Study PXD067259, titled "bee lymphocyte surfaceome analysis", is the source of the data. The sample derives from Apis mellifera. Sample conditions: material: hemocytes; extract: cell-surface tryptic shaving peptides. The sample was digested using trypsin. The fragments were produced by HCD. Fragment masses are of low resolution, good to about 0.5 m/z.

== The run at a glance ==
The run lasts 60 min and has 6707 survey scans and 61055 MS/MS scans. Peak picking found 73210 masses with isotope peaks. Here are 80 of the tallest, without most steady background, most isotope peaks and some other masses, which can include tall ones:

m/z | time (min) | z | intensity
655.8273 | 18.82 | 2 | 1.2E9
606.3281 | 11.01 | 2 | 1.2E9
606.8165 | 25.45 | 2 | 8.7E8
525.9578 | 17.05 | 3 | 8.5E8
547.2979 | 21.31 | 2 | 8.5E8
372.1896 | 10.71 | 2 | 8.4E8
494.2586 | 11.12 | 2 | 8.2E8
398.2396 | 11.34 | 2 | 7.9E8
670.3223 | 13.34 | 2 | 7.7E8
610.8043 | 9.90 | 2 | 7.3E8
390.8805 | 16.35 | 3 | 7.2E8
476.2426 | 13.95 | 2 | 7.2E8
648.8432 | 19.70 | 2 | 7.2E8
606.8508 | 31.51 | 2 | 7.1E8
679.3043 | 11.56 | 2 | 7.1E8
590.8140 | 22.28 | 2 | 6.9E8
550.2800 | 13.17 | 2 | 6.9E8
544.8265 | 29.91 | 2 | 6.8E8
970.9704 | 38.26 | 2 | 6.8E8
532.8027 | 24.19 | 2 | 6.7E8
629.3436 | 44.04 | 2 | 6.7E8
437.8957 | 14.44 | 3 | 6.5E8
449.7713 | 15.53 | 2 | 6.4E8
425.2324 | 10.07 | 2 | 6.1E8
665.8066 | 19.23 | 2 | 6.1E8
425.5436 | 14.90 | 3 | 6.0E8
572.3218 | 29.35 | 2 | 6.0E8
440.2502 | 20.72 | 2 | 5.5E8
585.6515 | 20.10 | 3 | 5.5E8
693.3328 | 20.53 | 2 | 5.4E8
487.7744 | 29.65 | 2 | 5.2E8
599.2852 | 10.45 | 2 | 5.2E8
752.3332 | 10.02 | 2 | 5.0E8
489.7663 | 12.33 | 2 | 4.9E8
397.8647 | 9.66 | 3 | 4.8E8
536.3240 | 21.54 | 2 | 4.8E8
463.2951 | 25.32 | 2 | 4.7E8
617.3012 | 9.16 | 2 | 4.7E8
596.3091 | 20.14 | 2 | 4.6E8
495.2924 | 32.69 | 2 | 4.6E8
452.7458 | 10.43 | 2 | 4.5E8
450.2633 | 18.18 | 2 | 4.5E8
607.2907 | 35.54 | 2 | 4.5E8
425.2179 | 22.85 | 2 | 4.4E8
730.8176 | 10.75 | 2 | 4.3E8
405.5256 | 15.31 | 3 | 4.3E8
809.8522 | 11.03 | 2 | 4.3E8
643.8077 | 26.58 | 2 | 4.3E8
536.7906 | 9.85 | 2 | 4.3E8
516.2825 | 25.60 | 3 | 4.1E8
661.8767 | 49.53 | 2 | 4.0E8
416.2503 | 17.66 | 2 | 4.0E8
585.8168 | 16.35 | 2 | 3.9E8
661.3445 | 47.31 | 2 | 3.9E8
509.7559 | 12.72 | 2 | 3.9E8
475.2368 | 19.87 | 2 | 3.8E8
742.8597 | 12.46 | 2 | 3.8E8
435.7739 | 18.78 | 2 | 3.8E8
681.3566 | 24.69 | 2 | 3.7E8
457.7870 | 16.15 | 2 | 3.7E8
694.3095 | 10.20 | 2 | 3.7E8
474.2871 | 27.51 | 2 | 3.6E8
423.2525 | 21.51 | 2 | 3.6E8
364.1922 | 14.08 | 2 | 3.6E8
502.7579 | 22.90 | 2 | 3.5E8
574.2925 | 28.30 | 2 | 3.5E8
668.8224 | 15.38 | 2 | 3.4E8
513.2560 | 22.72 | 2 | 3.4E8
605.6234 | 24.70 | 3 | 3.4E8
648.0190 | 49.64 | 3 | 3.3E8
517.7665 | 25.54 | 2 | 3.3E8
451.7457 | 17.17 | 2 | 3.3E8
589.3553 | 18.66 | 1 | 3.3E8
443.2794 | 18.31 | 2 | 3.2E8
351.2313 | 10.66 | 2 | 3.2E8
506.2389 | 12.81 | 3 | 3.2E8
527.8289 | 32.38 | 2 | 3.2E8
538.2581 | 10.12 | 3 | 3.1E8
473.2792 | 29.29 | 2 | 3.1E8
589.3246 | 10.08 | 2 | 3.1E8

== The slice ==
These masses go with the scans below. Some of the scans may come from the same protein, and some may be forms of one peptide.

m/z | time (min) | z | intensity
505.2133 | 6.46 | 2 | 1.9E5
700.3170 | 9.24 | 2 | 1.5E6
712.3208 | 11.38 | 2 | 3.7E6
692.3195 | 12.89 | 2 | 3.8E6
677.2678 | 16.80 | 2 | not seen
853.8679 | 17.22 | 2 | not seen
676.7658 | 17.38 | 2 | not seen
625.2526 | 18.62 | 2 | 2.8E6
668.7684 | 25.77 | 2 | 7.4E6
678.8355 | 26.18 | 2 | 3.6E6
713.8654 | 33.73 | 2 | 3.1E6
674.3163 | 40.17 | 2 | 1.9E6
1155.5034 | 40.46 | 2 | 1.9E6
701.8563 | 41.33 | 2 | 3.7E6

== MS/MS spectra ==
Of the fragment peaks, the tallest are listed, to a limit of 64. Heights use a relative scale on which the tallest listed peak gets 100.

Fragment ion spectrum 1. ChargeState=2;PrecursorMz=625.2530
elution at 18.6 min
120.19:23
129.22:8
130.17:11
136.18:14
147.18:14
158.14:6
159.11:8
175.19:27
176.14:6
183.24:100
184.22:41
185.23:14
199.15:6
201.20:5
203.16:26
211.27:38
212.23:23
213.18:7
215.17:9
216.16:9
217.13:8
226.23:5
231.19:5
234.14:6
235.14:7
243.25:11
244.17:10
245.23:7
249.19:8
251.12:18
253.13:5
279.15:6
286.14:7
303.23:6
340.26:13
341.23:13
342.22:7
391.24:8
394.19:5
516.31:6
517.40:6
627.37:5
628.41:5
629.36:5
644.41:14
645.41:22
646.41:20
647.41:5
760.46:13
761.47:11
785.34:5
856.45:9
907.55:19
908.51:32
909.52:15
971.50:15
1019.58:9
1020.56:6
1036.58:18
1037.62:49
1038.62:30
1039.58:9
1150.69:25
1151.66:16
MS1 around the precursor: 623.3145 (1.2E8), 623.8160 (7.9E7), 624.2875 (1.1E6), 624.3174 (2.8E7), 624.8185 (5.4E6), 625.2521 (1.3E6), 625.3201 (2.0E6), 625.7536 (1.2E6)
Fragment assignments: y1 at 175.19; y6 at 785.34; y7 at 856.45; y8 at 971.50; b2 at 279.15; b3 at 394.19; b5 at 628.41; y1-NH3 at 158.14; a2 at 251.12; imm. Y at 136.18
Possible sequences:
1. FMDAYNSMDR, probability 75%

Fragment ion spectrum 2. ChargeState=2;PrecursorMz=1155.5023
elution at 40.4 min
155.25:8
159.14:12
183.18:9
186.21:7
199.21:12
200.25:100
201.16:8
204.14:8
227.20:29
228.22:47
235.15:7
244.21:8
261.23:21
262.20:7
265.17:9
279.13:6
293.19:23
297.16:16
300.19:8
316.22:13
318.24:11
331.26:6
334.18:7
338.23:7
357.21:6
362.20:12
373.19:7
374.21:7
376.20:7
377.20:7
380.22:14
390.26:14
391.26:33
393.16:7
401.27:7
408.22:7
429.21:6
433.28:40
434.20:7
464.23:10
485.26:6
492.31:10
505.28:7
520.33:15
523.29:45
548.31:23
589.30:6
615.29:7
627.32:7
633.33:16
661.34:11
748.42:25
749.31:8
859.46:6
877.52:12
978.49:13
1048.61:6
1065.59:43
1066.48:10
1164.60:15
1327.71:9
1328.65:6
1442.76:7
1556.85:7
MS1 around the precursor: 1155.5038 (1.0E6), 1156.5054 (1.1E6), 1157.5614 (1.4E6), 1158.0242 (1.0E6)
Fragment assignments: y2 at 261.23; y3 at 376.20; y4 at 433.28; y5 at 548.31; y6 at 661.34; y7 at 748.42; y8 at 877.52; y9 at 978.49; y10 at 1065.59; y11 at 1164.60; y12 at 1327.71; y13 at 1442.76; y14 at 1556.85; b2 at 228.22; b3 at 391.26; b4 at 520.33; y2-NH3 at 244.21; y8-H2O at 859.46; y10-NH3 at 1048.61; b3-H2O at 373.19; b5-H2O at 589.30; a2 at 200.25; a4 at 492.31; y4 isotope at 434.20; y7 isotope at 749.31; y10 isotope at 1066.48; y12 isotope at 1328.65
Possible sequences:
1. NIYESFNDYVSTESLDGDNK, probability 99%

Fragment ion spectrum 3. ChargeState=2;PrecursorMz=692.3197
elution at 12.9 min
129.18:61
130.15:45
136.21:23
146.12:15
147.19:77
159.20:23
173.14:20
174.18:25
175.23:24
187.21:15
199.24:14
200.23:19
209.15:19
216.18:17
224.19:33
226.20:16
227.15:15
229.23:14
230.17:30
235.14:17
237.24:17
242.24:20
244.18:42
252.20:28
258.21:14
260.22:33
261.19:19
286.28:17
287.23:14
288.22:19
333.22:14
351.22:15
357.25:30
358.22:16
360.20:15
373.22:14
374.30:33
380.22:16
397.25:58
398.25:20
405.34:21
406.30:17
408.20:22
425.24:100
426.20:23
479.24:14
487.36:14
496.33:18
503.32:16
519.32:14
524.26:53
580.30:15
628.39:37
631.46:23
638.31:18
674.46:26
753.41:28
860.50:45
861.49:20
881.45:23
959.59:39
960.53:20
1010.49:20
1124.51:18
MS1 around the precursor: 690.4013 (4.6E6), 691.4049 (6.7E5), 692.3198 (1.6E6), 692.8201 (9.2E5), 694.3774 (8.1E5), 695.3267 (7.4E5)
Fragment assignments: y1 at 147.19; y3 at 374.30; y4 at 503.32; y5 at 631.46; y7 at 860.50; y8 at 959.59; b1 at 174.18; b2 at 288.22; b3 at 425.24; b4 at 524.26; b5 at 638.31; b6 at 753.41; b7 at 881.45; b8 at 1010.49; b9 at 1124.51; y1-H2O at 129.18; y2-H2O at 242.24; y3-NH3 at 357.25; b3-NH3 at 408.20; a1 at 146.12; a3 at 397.25; a4 at 496.33; a2 or y2 at 260.22; b3 isotope at 426.20; y7 isotope at 861.49; y8 isotope at 960.53
Possible sequences:
1. [Acetyl]-MNHVNDQENLK, probability 99%

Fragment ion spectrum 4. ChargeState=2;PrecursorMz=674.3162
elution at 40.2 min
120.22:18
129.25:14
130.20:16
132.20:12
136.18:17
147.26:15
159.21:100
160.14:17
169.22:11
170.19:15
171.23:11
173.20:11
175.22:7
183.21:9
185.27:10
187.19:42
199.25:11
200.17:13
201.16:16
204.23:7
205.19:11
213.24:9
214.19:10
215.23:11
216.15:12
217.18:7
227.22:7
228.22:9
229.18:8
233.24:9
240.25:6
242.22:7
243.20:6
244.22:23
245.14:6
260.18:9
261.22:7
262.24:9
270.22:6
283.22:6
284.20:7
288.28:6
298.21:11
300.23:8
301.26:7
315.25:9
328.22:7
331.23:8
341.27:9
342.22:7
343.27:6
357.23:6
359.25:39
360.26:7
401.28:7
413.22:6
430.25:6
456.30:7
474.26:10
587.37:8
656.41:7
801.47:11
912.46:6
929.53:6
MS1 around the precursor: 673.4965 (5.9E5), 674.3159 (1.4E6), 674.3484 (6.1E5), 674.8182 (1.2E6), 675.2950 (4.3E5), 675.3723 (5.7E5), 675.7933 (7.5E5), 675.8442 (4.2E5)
Fragment assignments: y1 at 147.26; y2 at 262.24; y3 at 359.25; y4 at 474.26; y5 at 587.37; y7 at 801.47; y8 at 929.53; b2 at 233.24; y1-H2O at 129.25; y1-NH3 at 130.20; y2-H2O at 244.22; y3-H2O at 341.27; y8-NH3 at 912.46; b2-H2O at 215.23; a2 at 205.19; imm. W at 159.21; y3 isotope at 360.26
Possible sequences:
1. MTWQDVLDPDK, probability 99%

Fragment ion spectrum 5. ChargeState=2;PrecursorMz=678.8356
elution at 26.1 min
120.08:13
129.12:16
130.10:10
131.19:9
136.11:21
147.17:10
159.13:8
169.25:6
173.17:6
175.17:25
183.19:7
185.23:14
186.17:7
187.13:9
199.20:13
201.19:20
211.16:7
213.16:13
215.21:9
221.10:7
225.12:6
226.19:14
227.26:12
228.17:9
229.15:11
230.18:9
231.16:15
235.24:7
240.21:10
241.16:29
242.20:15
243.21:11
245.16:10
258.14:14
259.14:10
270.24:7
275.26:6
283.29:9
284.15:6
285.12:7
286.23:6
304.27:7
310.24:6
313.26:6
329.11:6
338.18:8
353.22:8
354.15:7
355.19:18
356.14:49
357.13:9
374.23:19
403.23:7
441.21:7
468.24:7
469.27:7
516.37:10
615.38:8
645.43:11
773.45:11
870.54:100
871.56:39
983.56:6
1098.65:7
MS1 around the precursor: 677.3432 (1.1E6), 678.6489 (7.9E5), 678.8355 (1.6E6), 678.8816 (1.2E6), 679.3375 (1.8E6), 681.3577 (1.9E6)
Fragment assignments: y1 at 175.17; y2 at 304.27; y3 at 403.23; y4 at 516.37; y5 at 645.43; y6 at 773.45; y7 at 870.54; y8 at 983.56; y9 at 1098.65; b2 at 259.14; b3 at 374.23; b2-H2O at 241.16; b3-H2O at 356.14; b4-H2O at 469.27; a2 at 231.16; b3-H2O isotope at 357.13; y7 isotope at 871.56
Possible sequences:
1. EEDIPQELVER, probability 99%

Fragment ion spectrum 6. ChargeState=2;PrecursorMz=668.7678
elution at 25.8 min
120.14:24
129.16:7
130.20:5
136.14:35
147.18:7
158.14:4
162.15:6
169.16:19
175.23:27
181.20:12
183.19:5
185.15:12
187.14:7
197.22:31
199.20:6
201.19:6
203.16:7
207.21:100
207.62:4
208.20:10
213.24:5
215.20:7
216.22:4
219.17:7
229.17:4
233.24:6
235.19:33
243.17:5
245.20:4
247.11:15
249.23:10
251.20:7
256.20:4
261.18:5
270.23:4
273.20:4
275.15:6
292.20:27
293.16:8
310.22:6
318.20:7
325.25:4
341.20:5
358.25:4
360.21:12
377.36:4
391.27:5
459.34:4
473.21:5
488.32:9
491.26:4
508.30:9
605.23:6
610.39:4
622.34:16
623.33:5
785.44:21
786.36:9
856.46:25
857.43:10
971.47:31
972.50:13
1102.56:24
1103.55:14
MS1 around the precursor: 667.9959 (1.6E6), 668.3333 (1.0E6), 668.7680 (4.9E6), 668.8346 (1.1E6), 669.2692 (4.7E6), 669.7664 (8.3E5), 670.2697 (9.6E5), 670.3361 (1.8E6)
Fragment assignments: y1 at 175.23; y4 at 508.30; y5 at 622.34; y6 at 785.44; y7 at 856.46; y8 at 971.47; y9 at 1102.56; b2 at 235.19; y1-NH3 at 158.14; y2-NH3 at 273.20; y4-NH3 at 491.26; y5-NH3 at 605.23; a2 at 207.21; imm. F at 120.14; imm. Y at 136.14; y5 isotope at 623.33; y6 isotope at 786.36; y7 isotope at 857.43; y8 isotope at 972.50; y9 isotope at 1103.55
Possible sequences:
1. SFMDAYNSMDR, probability 99%

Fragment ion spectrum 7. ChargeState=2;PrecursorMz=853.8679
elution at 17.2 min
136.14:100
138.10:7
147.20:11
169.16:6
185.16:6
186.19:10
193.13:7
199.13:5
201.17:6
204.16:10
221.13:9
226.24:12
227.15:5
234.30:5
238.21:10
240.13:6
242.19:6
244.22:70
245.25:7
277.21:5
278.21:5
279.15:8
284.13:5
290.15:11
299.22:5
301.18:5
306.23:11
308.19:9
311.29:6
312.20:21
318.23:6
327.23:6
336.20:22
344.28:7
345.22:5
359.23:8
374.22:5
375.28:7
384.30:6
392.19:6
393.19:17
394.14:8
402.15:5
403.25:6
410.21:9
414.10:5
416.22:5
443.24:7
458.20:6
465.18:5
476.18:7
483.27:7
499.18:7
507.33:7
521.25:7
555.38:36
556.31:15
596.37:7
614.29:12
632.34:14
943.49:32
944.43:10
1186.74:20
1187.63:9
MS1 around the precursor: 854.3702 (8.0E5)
Fragment assignments: y1 at 147.20; y2 at 244.22; y3 at 359.23; y4 at 458.20; y5 at 555.38; y12 at 1186.74; b3 at 336.20; b4 at 393.19; b5 at 521.25; y2-H2O at 226.24; b3-H2O at 318.23; b4-H2O at 375.28; a3 at 308.19; imm. Y at 136.14; y5 isotope at 556.31; y12 isotope at 1187.63
Possible sequences:
1. DGYGQPDGGSSMPVDPK, probability 99%

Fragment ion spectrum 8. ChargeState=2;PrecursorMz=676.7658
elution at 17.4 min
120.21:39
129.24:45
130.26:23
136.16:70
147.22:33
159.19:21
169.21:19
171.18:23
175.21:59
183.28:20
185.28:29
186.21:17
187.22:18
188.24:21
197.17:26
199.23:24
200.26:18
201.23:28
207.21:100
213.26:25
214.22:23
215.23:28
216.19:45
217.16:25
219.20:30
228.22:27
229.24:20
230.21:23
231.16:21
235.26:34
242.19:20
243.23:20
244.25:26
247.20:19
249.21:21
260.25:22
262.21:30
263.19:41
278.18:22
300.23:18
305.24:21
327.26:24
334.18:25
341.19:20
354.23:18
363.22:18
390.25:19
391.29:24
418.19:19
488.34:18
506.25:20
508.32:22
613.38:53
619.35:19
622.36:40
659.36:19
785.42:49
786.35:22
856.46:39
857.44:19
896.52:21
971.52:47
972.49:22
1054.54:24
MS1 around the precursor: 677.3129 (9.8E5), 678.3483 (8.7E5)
Against scan 6, the neutral mass is about 16.00 Da heavier. The peaks in common include that scan's b2, y1, y4, y5, y6, y7 and y8.
Fragment assignments: y1 at 175.21; y4 at 508.32; y5 at 622.36; y6 at 785.42; y7 at 856.46; y8 at 971.52; b2 at 235.26; a2 at 207.21; a3 at 354.23; imm. F at 120.21; imm. Y at 136.16; y6 isotope at 786.35; y7 isotope at 857.44; y8 isotope at 972.49
Possible sequences:
1. SFM[Oxidation]DAYNSMDR, probability 99%

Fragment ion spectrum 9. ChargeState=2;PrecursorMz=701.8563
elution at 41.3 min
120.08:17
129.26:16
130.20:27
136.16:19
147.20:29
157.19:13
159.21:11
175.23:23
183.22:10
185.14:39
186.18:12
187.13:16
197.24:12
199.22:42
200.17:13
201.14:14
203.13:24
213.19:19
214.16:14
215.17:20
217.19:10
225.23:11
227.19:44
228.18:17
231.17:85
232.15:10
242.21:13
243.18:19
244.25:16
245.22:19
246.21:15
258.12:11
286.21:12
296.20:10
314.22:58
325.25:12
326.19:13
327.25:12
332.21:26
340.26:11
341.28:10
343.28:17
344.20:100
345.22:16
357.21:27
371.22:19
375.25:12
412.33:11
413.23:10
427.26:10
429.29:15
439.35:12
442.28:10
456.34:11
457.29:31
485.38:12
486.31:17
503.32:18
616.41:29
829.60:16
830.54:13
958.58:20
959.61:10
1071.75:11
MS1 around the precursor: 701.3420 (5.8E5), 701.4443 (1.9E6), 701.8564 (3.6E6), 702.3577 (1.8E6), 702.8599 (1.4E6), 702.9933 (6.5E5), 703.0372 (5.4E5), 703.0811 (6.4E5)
Fragment assignments: y1 at 147.20; y2 at 246.21; y3 at 375.25; y4 at 503.32; y5 at 616.41; y7 at 829.60; y8 at 958.58; y9 at 1071.75; b2 at 203.13; b3 at 332.21; y4-NH3 at 486.31; b2-H2O at 185.14; b3-H2O at 314.22; b4-H2O at 427.26; y8 isotope at 959.61
Possible sequences:
1. DSELENVLQEVK, probability 99%

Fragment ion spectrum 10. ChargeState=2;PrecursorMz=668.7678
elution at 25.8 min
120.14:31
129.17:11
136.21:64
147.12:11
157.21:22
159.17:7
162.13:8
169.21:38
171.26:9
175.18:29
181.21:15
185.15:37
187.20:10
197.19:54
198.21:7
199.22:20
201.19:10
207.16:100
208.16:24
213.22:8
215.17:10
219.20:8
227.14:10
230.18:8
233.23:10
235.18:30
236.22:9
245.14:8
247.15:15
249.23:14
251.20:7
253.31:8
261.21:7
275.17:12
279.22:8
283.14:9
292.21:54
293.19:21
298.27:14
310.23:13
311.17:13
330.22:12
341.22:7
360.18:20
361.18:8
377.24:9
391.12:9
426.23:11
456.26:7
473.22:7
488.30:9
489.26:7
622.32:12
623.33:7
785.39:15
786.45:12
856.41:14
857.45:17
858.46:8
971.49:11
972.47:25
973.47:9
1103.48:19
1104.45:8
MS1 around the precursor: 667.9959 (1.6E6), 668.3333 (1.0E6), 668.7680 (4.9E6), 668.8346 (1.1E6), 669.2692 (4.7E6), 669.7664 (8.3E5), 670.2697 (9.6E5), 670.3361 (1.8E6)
Same precursor as scan 6 and at about the same time. The peaks in common include that scan's b2, y1, y5, y6, y7 and y8.
Fragment assignments: y1 at 175.18; y5 at 622.32; y6 at 785.39; y7 at 856.41; y8 at 971.49; b2 at 235.18; y1-H2O at 157.21; a2 at 207.16; imm. F at 120.14; imm. Y at 136.21
Possible sequences:
1. SFMDAYNSMDR, probability 98%

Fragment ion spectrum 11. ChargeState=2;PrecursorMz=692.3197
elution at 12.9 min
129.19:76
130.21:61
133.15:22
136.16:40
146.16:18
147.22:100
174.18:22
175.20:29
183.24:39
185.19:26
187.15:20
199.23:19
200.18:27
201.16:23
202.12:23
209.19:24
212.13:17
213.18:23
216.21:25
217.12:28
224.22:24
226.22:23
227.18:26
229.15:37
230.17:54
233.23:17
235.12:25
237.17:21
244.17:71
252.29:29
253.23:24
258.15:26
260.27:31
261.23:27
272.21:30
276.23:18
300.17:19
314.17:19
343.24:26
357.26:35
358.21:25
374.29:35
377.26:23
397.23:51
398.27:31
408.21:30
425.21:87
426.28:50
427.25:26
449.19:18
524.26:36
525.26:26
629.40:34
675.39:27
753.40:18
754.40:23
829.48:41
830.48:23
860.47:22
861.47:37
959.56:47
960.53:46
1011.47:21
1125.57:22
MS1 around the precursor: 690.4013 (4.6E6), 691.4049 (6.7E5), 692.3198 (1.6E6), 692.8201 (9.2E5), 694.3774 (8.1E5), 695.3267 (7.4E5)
The same precursor as scan 3 and at about the same time. Recurring here: that scan's b1, b3, b4, b6, y1, y3, y7 and y8.
Fragment assignments: y1 at 147.22; y2 at 260.27; y3 at 374.29; y7 at 860.47; y8 at 959.56; b1 at 174.18; b3 at 425.21; b4 at 524.26; b6 at 753.40; b6²⁺ at 377.26; y1-H2O at 129.19; b3-NH3 at 408.21; a1 at 146.16; a3 at 397.23
Possible sequences:
1. [Acetyl]-MNHVNDQENLK, probability 99%

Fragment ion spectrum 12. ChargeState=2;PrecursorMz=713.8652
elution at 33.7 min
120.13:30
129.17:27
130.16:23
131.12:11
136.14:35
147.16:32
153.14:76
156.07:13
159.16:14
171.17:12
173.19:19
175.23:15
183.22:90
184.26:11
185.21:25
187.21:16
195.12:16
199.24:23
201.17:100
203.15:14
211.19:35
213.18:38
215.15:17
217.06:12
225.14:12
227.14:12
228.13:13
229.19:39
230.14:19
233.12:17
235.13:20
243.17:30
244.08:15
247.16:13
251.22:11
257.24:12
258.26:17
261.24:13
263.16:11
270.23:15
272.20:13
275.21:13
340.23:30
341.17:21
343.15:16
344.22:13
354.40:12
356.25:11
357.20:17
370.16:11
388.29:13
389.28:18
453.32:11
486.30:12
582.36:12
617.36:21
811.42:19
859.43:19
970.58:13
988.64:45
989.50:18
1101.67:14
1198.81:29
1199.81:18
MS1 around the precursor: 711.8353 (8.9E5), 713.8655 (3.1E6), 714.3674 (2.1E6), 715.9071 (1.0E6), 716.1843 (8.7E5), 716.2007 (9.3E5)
Fragment assignments: y1 at 147.16; y2 at 275.21; y3 at 388.29; y5 at 617.36; y7 at 859.43; y8 at 988.64; y9 at 1101.67; y10 at 1198.81; b2 at 229.19; y1-H2O at 129.17; y2-H2O at 257.24; y2-NH3 at 258.26; y8-H2O at 970.58; b2-H2O at 211.19; a2 at 201.17; y8 isotope at 989.50; y10 isotope at 1199.81
Possible sequences:
1. PMPIELENDLQK, probability 99%

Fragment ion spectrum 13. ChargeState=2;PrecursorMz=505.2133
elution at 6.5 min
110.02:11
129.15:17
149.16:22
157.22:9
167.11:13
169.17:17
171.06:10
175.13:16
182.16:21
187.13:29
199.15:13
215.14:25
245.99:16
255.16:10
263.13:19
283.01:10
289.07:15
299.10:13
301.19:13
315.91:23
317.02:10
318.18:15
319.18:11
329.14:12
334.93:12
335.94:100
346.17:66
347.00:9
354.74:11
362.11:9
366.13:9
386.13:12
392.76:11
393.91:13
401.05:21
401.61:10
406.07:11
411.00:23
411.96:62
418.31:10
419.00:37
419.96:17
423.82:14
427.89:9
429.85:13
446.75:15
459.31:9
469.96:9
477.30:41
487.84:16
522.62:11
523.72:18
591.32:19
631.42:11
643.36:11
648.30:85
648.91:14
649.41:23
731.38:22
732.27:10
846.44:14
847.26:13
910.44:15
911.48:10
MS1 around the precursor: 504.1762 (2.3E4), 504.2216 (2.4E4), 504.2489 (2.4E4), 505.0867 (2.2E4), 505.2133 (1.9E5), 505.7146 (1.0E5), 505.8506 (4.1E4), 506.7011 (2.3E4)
Fragment assignments: y1 at 175.13; y3 at 289.07; y4 at 346.17; y5 at 477.30; y6 at 591.32; y7 at 648.30; y9 at 910.44; b2 at 215.14; b3 at 362.11; b4 at 419.00; y4-NH3 at 329.14; a2 at 187.13; y9 isotope at 911.48
Possible sequences:
1. VDM[Oxidation]GNMGGGR, probability 99%

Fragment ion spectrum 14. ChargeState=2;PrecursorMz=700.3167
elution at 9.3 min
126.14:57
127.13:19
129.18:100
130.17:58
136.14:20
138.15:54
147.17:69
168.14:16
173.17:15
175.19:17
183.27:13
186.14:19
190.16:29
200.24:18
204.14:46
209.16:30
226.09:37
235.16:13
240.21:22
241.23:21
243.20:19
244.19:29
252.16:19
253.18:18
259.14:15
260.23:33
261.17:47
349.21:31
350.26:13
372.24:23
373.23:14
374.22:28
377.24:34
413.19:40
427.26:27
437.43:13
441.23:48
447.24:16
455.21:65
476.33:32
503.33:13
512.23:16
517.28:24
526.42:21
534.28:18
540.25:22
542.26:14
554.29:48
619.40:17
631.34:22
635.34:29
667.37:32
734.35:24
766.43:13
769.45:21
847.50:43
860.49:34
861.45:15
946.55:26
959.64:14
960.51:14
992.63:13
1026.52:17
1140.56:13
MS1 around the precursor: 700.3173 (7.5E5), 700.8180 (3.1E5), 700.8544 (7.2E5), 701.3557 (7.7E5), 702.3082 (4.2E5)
Compared with scan 3, the neutral mass is about 15.99 Da heavier. Recurring here: scan 3's y1, y3, y4, y5, y7 and y8. Shifted by that mass: scan 3's b1 to 190.16, b3 to 441.23, b4 to 540.25, b6 to 769.45, b8 to 1026.52.
Fragment assignments: y1 at 147.17; y2 at 260.23; y3 at 374.22; y4 at 503.33; y5 at 631.34; y7 at 860.49; y8 at 959.64; b1 at 190.16; b3 at 441.23; b4 at 540.25; b6 at 769.45; b8 at 1026.52; b9 at 1140.56; y1-H2O at 129.18; y2-NH3 at 243.20; a3 at 413.19; a4 at 512.23; y7 isotope at 861.45
Possible sequences:
1. [Acetyl]-M[Oxidation]NHVNDQENLK, probability 99%

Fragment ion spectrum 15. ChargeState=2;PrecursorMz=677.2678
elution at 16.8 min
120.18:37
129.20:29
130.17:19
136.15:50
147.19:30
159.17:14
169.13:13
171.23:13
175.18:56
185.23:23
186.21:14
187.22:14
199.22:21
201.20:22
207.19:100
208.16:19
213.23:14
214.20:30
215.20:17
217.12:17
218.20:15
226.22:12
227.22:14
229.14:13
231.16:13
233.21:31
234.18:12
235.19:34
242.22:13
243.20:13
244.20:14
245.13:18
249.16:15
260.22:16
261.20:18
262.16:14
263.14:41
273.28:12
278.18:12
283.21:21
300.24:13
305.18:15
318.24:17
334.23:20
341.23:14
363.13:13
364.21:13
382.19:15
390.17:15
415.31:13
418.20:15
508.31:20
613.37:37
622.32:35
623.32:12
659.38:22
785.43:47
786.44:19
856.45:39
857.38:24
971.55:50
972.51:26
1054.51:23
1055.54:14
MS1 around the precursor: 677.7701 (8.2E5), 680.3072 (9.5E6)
Fragment assignments: y1 at 175.18; y4 at 508.31; y5 at 622.32; y6 at 785.43; y7 at 856.45; y8 at 971.55; b2 at 235.19; b3 at 382.19; b2-H2O at 217.12; b3-H2O at 364.21; a2 at 207.19; imm. F at 120.18; imm. Y at 136.15; y5 isotope at 623.32; y6 isotope at 786.44; y7 isotope at 857.38; y8 isotope at 972.51
Possible sequences:
1. SFM[Oxidation]DAYNSMDR selected as M+1, probability 99%

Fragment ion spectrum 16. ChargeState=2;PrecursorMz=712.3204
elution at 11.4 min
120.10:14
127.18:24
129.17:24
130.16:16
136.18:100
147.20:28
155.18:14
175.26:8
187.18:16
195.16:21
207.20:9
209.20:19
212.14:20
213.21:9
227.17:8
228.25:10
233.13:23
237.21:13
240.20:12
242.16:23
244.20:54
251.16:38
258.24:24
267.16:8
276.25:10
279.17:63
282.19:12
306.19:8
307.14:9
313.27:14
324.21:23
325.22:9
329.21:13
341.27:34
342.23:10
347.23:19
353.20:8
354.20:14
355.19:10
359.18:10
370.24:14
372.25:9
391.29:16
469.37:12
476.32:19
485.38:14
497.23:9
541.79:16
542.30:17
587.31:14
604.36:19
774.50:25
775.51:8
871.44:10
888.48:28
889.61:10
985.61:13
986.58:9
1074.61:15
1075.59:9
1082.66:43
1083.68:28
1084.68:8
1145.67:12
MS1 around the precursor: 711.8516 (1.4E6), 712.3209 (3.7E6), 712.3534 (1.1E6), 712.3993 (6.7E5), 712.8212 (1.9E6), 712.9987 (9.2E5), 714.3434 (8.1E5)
Fragment assignments: y1 at 147.20; y2 at 276.25; y3 at 347.23; y4 at 476.32; y5 at 604.36; y7 at 774.50; y8 at 888.48; y10 at 1074.61; y11 at 1145.67; b2 at 279.17; y1-H2O at 129.17; y2-H2O at 258.24; y3-H2O at 329.21; y5-NH3 at 587.31; y8-NH3 at 871.44; a2 at 251.16; y7 isotope at 775.51; y8 isotope at 889.61; y10 isotope at 1075.59
Possible sequences:
1. YDAGENGLQEAEK, probability 99%

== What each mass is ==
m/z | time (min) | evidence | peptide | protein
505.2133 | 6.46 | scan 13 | VDM[Oxidation]GNMGGGR | Hrp65 protein isoform X1 (A0A7M7M5V9)
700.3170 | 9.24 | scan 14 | [Acetyl]-M[Oxidation]NHVNDQENLK | Ubiquitin carboxyl-terminal hydrolase 7 (A0A7M7MQF9)
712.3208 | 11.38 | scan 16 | YDAGENGLQEAEK | Ubiquitin carboxyl-terminal hydrolase 7 (A0A7M7MQF9)
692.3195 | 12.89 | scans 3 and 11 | [Acetyl]-MNHVNDQENLK | Ubiquitin carboxyl-terminal hydrolase 7 (A0A7M7MQF9)
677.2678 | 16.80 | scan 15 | SFM[Oxidation]DAYNSMDR selected as M+1 | Hrp65 protein isoform X1 (A0A7M7M5V9)
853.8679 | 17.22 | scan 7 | DGYGQPDGGSSMPVDPK | Hrp65 protein isoform X1 (A0A7M7M5V9)
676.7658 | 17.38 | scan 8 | SFM[Oxidation]DAYNSMDR | Hrp65 protein isoform X1 (A0A7M7M5V9)
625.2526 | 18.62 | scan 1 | FMDAYNSMDR (uncertain) | Hrp65 protein isoform X1 (A0A7M7M5V9), if the peptide is right
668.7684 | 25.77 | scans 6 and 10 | SFMDAYNSMDR | Hrp65 protein isoform X1 (A0A7M7M5V9)
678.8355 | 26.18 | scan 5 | EEDIPQELVER | Ubiquitin carboxyl-terminal hydrolase 7 (A0A7M7MQF9)
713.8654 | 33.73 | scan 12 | PMPIELENDLQK | Ubiquitin carboxyl-terminal hydrolase 7 (A0A7M7MQF9)
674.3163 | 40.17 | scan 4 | MTWQDVLDPDK | Ubiquitin carboxyl-terminal hydrolase 7 (A0A7M7MQF9)
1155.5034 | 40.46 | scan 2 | NIYESFNDYVSTESLDGDNK | Ubiquitin carboxyl-terminal hydrolase 7 (A0A7M7MQF9)
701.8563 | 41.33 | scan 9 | DSELENVLQEVK | Ubiquitin carboxyl-terminal hydrolase 7 (A0A7M7MQF9)

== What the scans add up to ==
- Scans 2, 3, 4, 5, 9, 11, 12, 14 and 16: 7 peptides of Ubiquitin carboxyl-terminal hydrolase 7 (LOC409332, A0A7M7MQF9). These scans cover residues 1-11, 174-184, 362-394, 525-547 and 639-650 of its 1111 residues.
- Scans 6, 7, 8, 10, 13 and 15: 3 peptides of Hrp65 protein isoform X1 (726178, A0A7M7M5V9). These scans cover residues 489-516 and 534-543 of its 571 residues. Scan 1 may belong here too.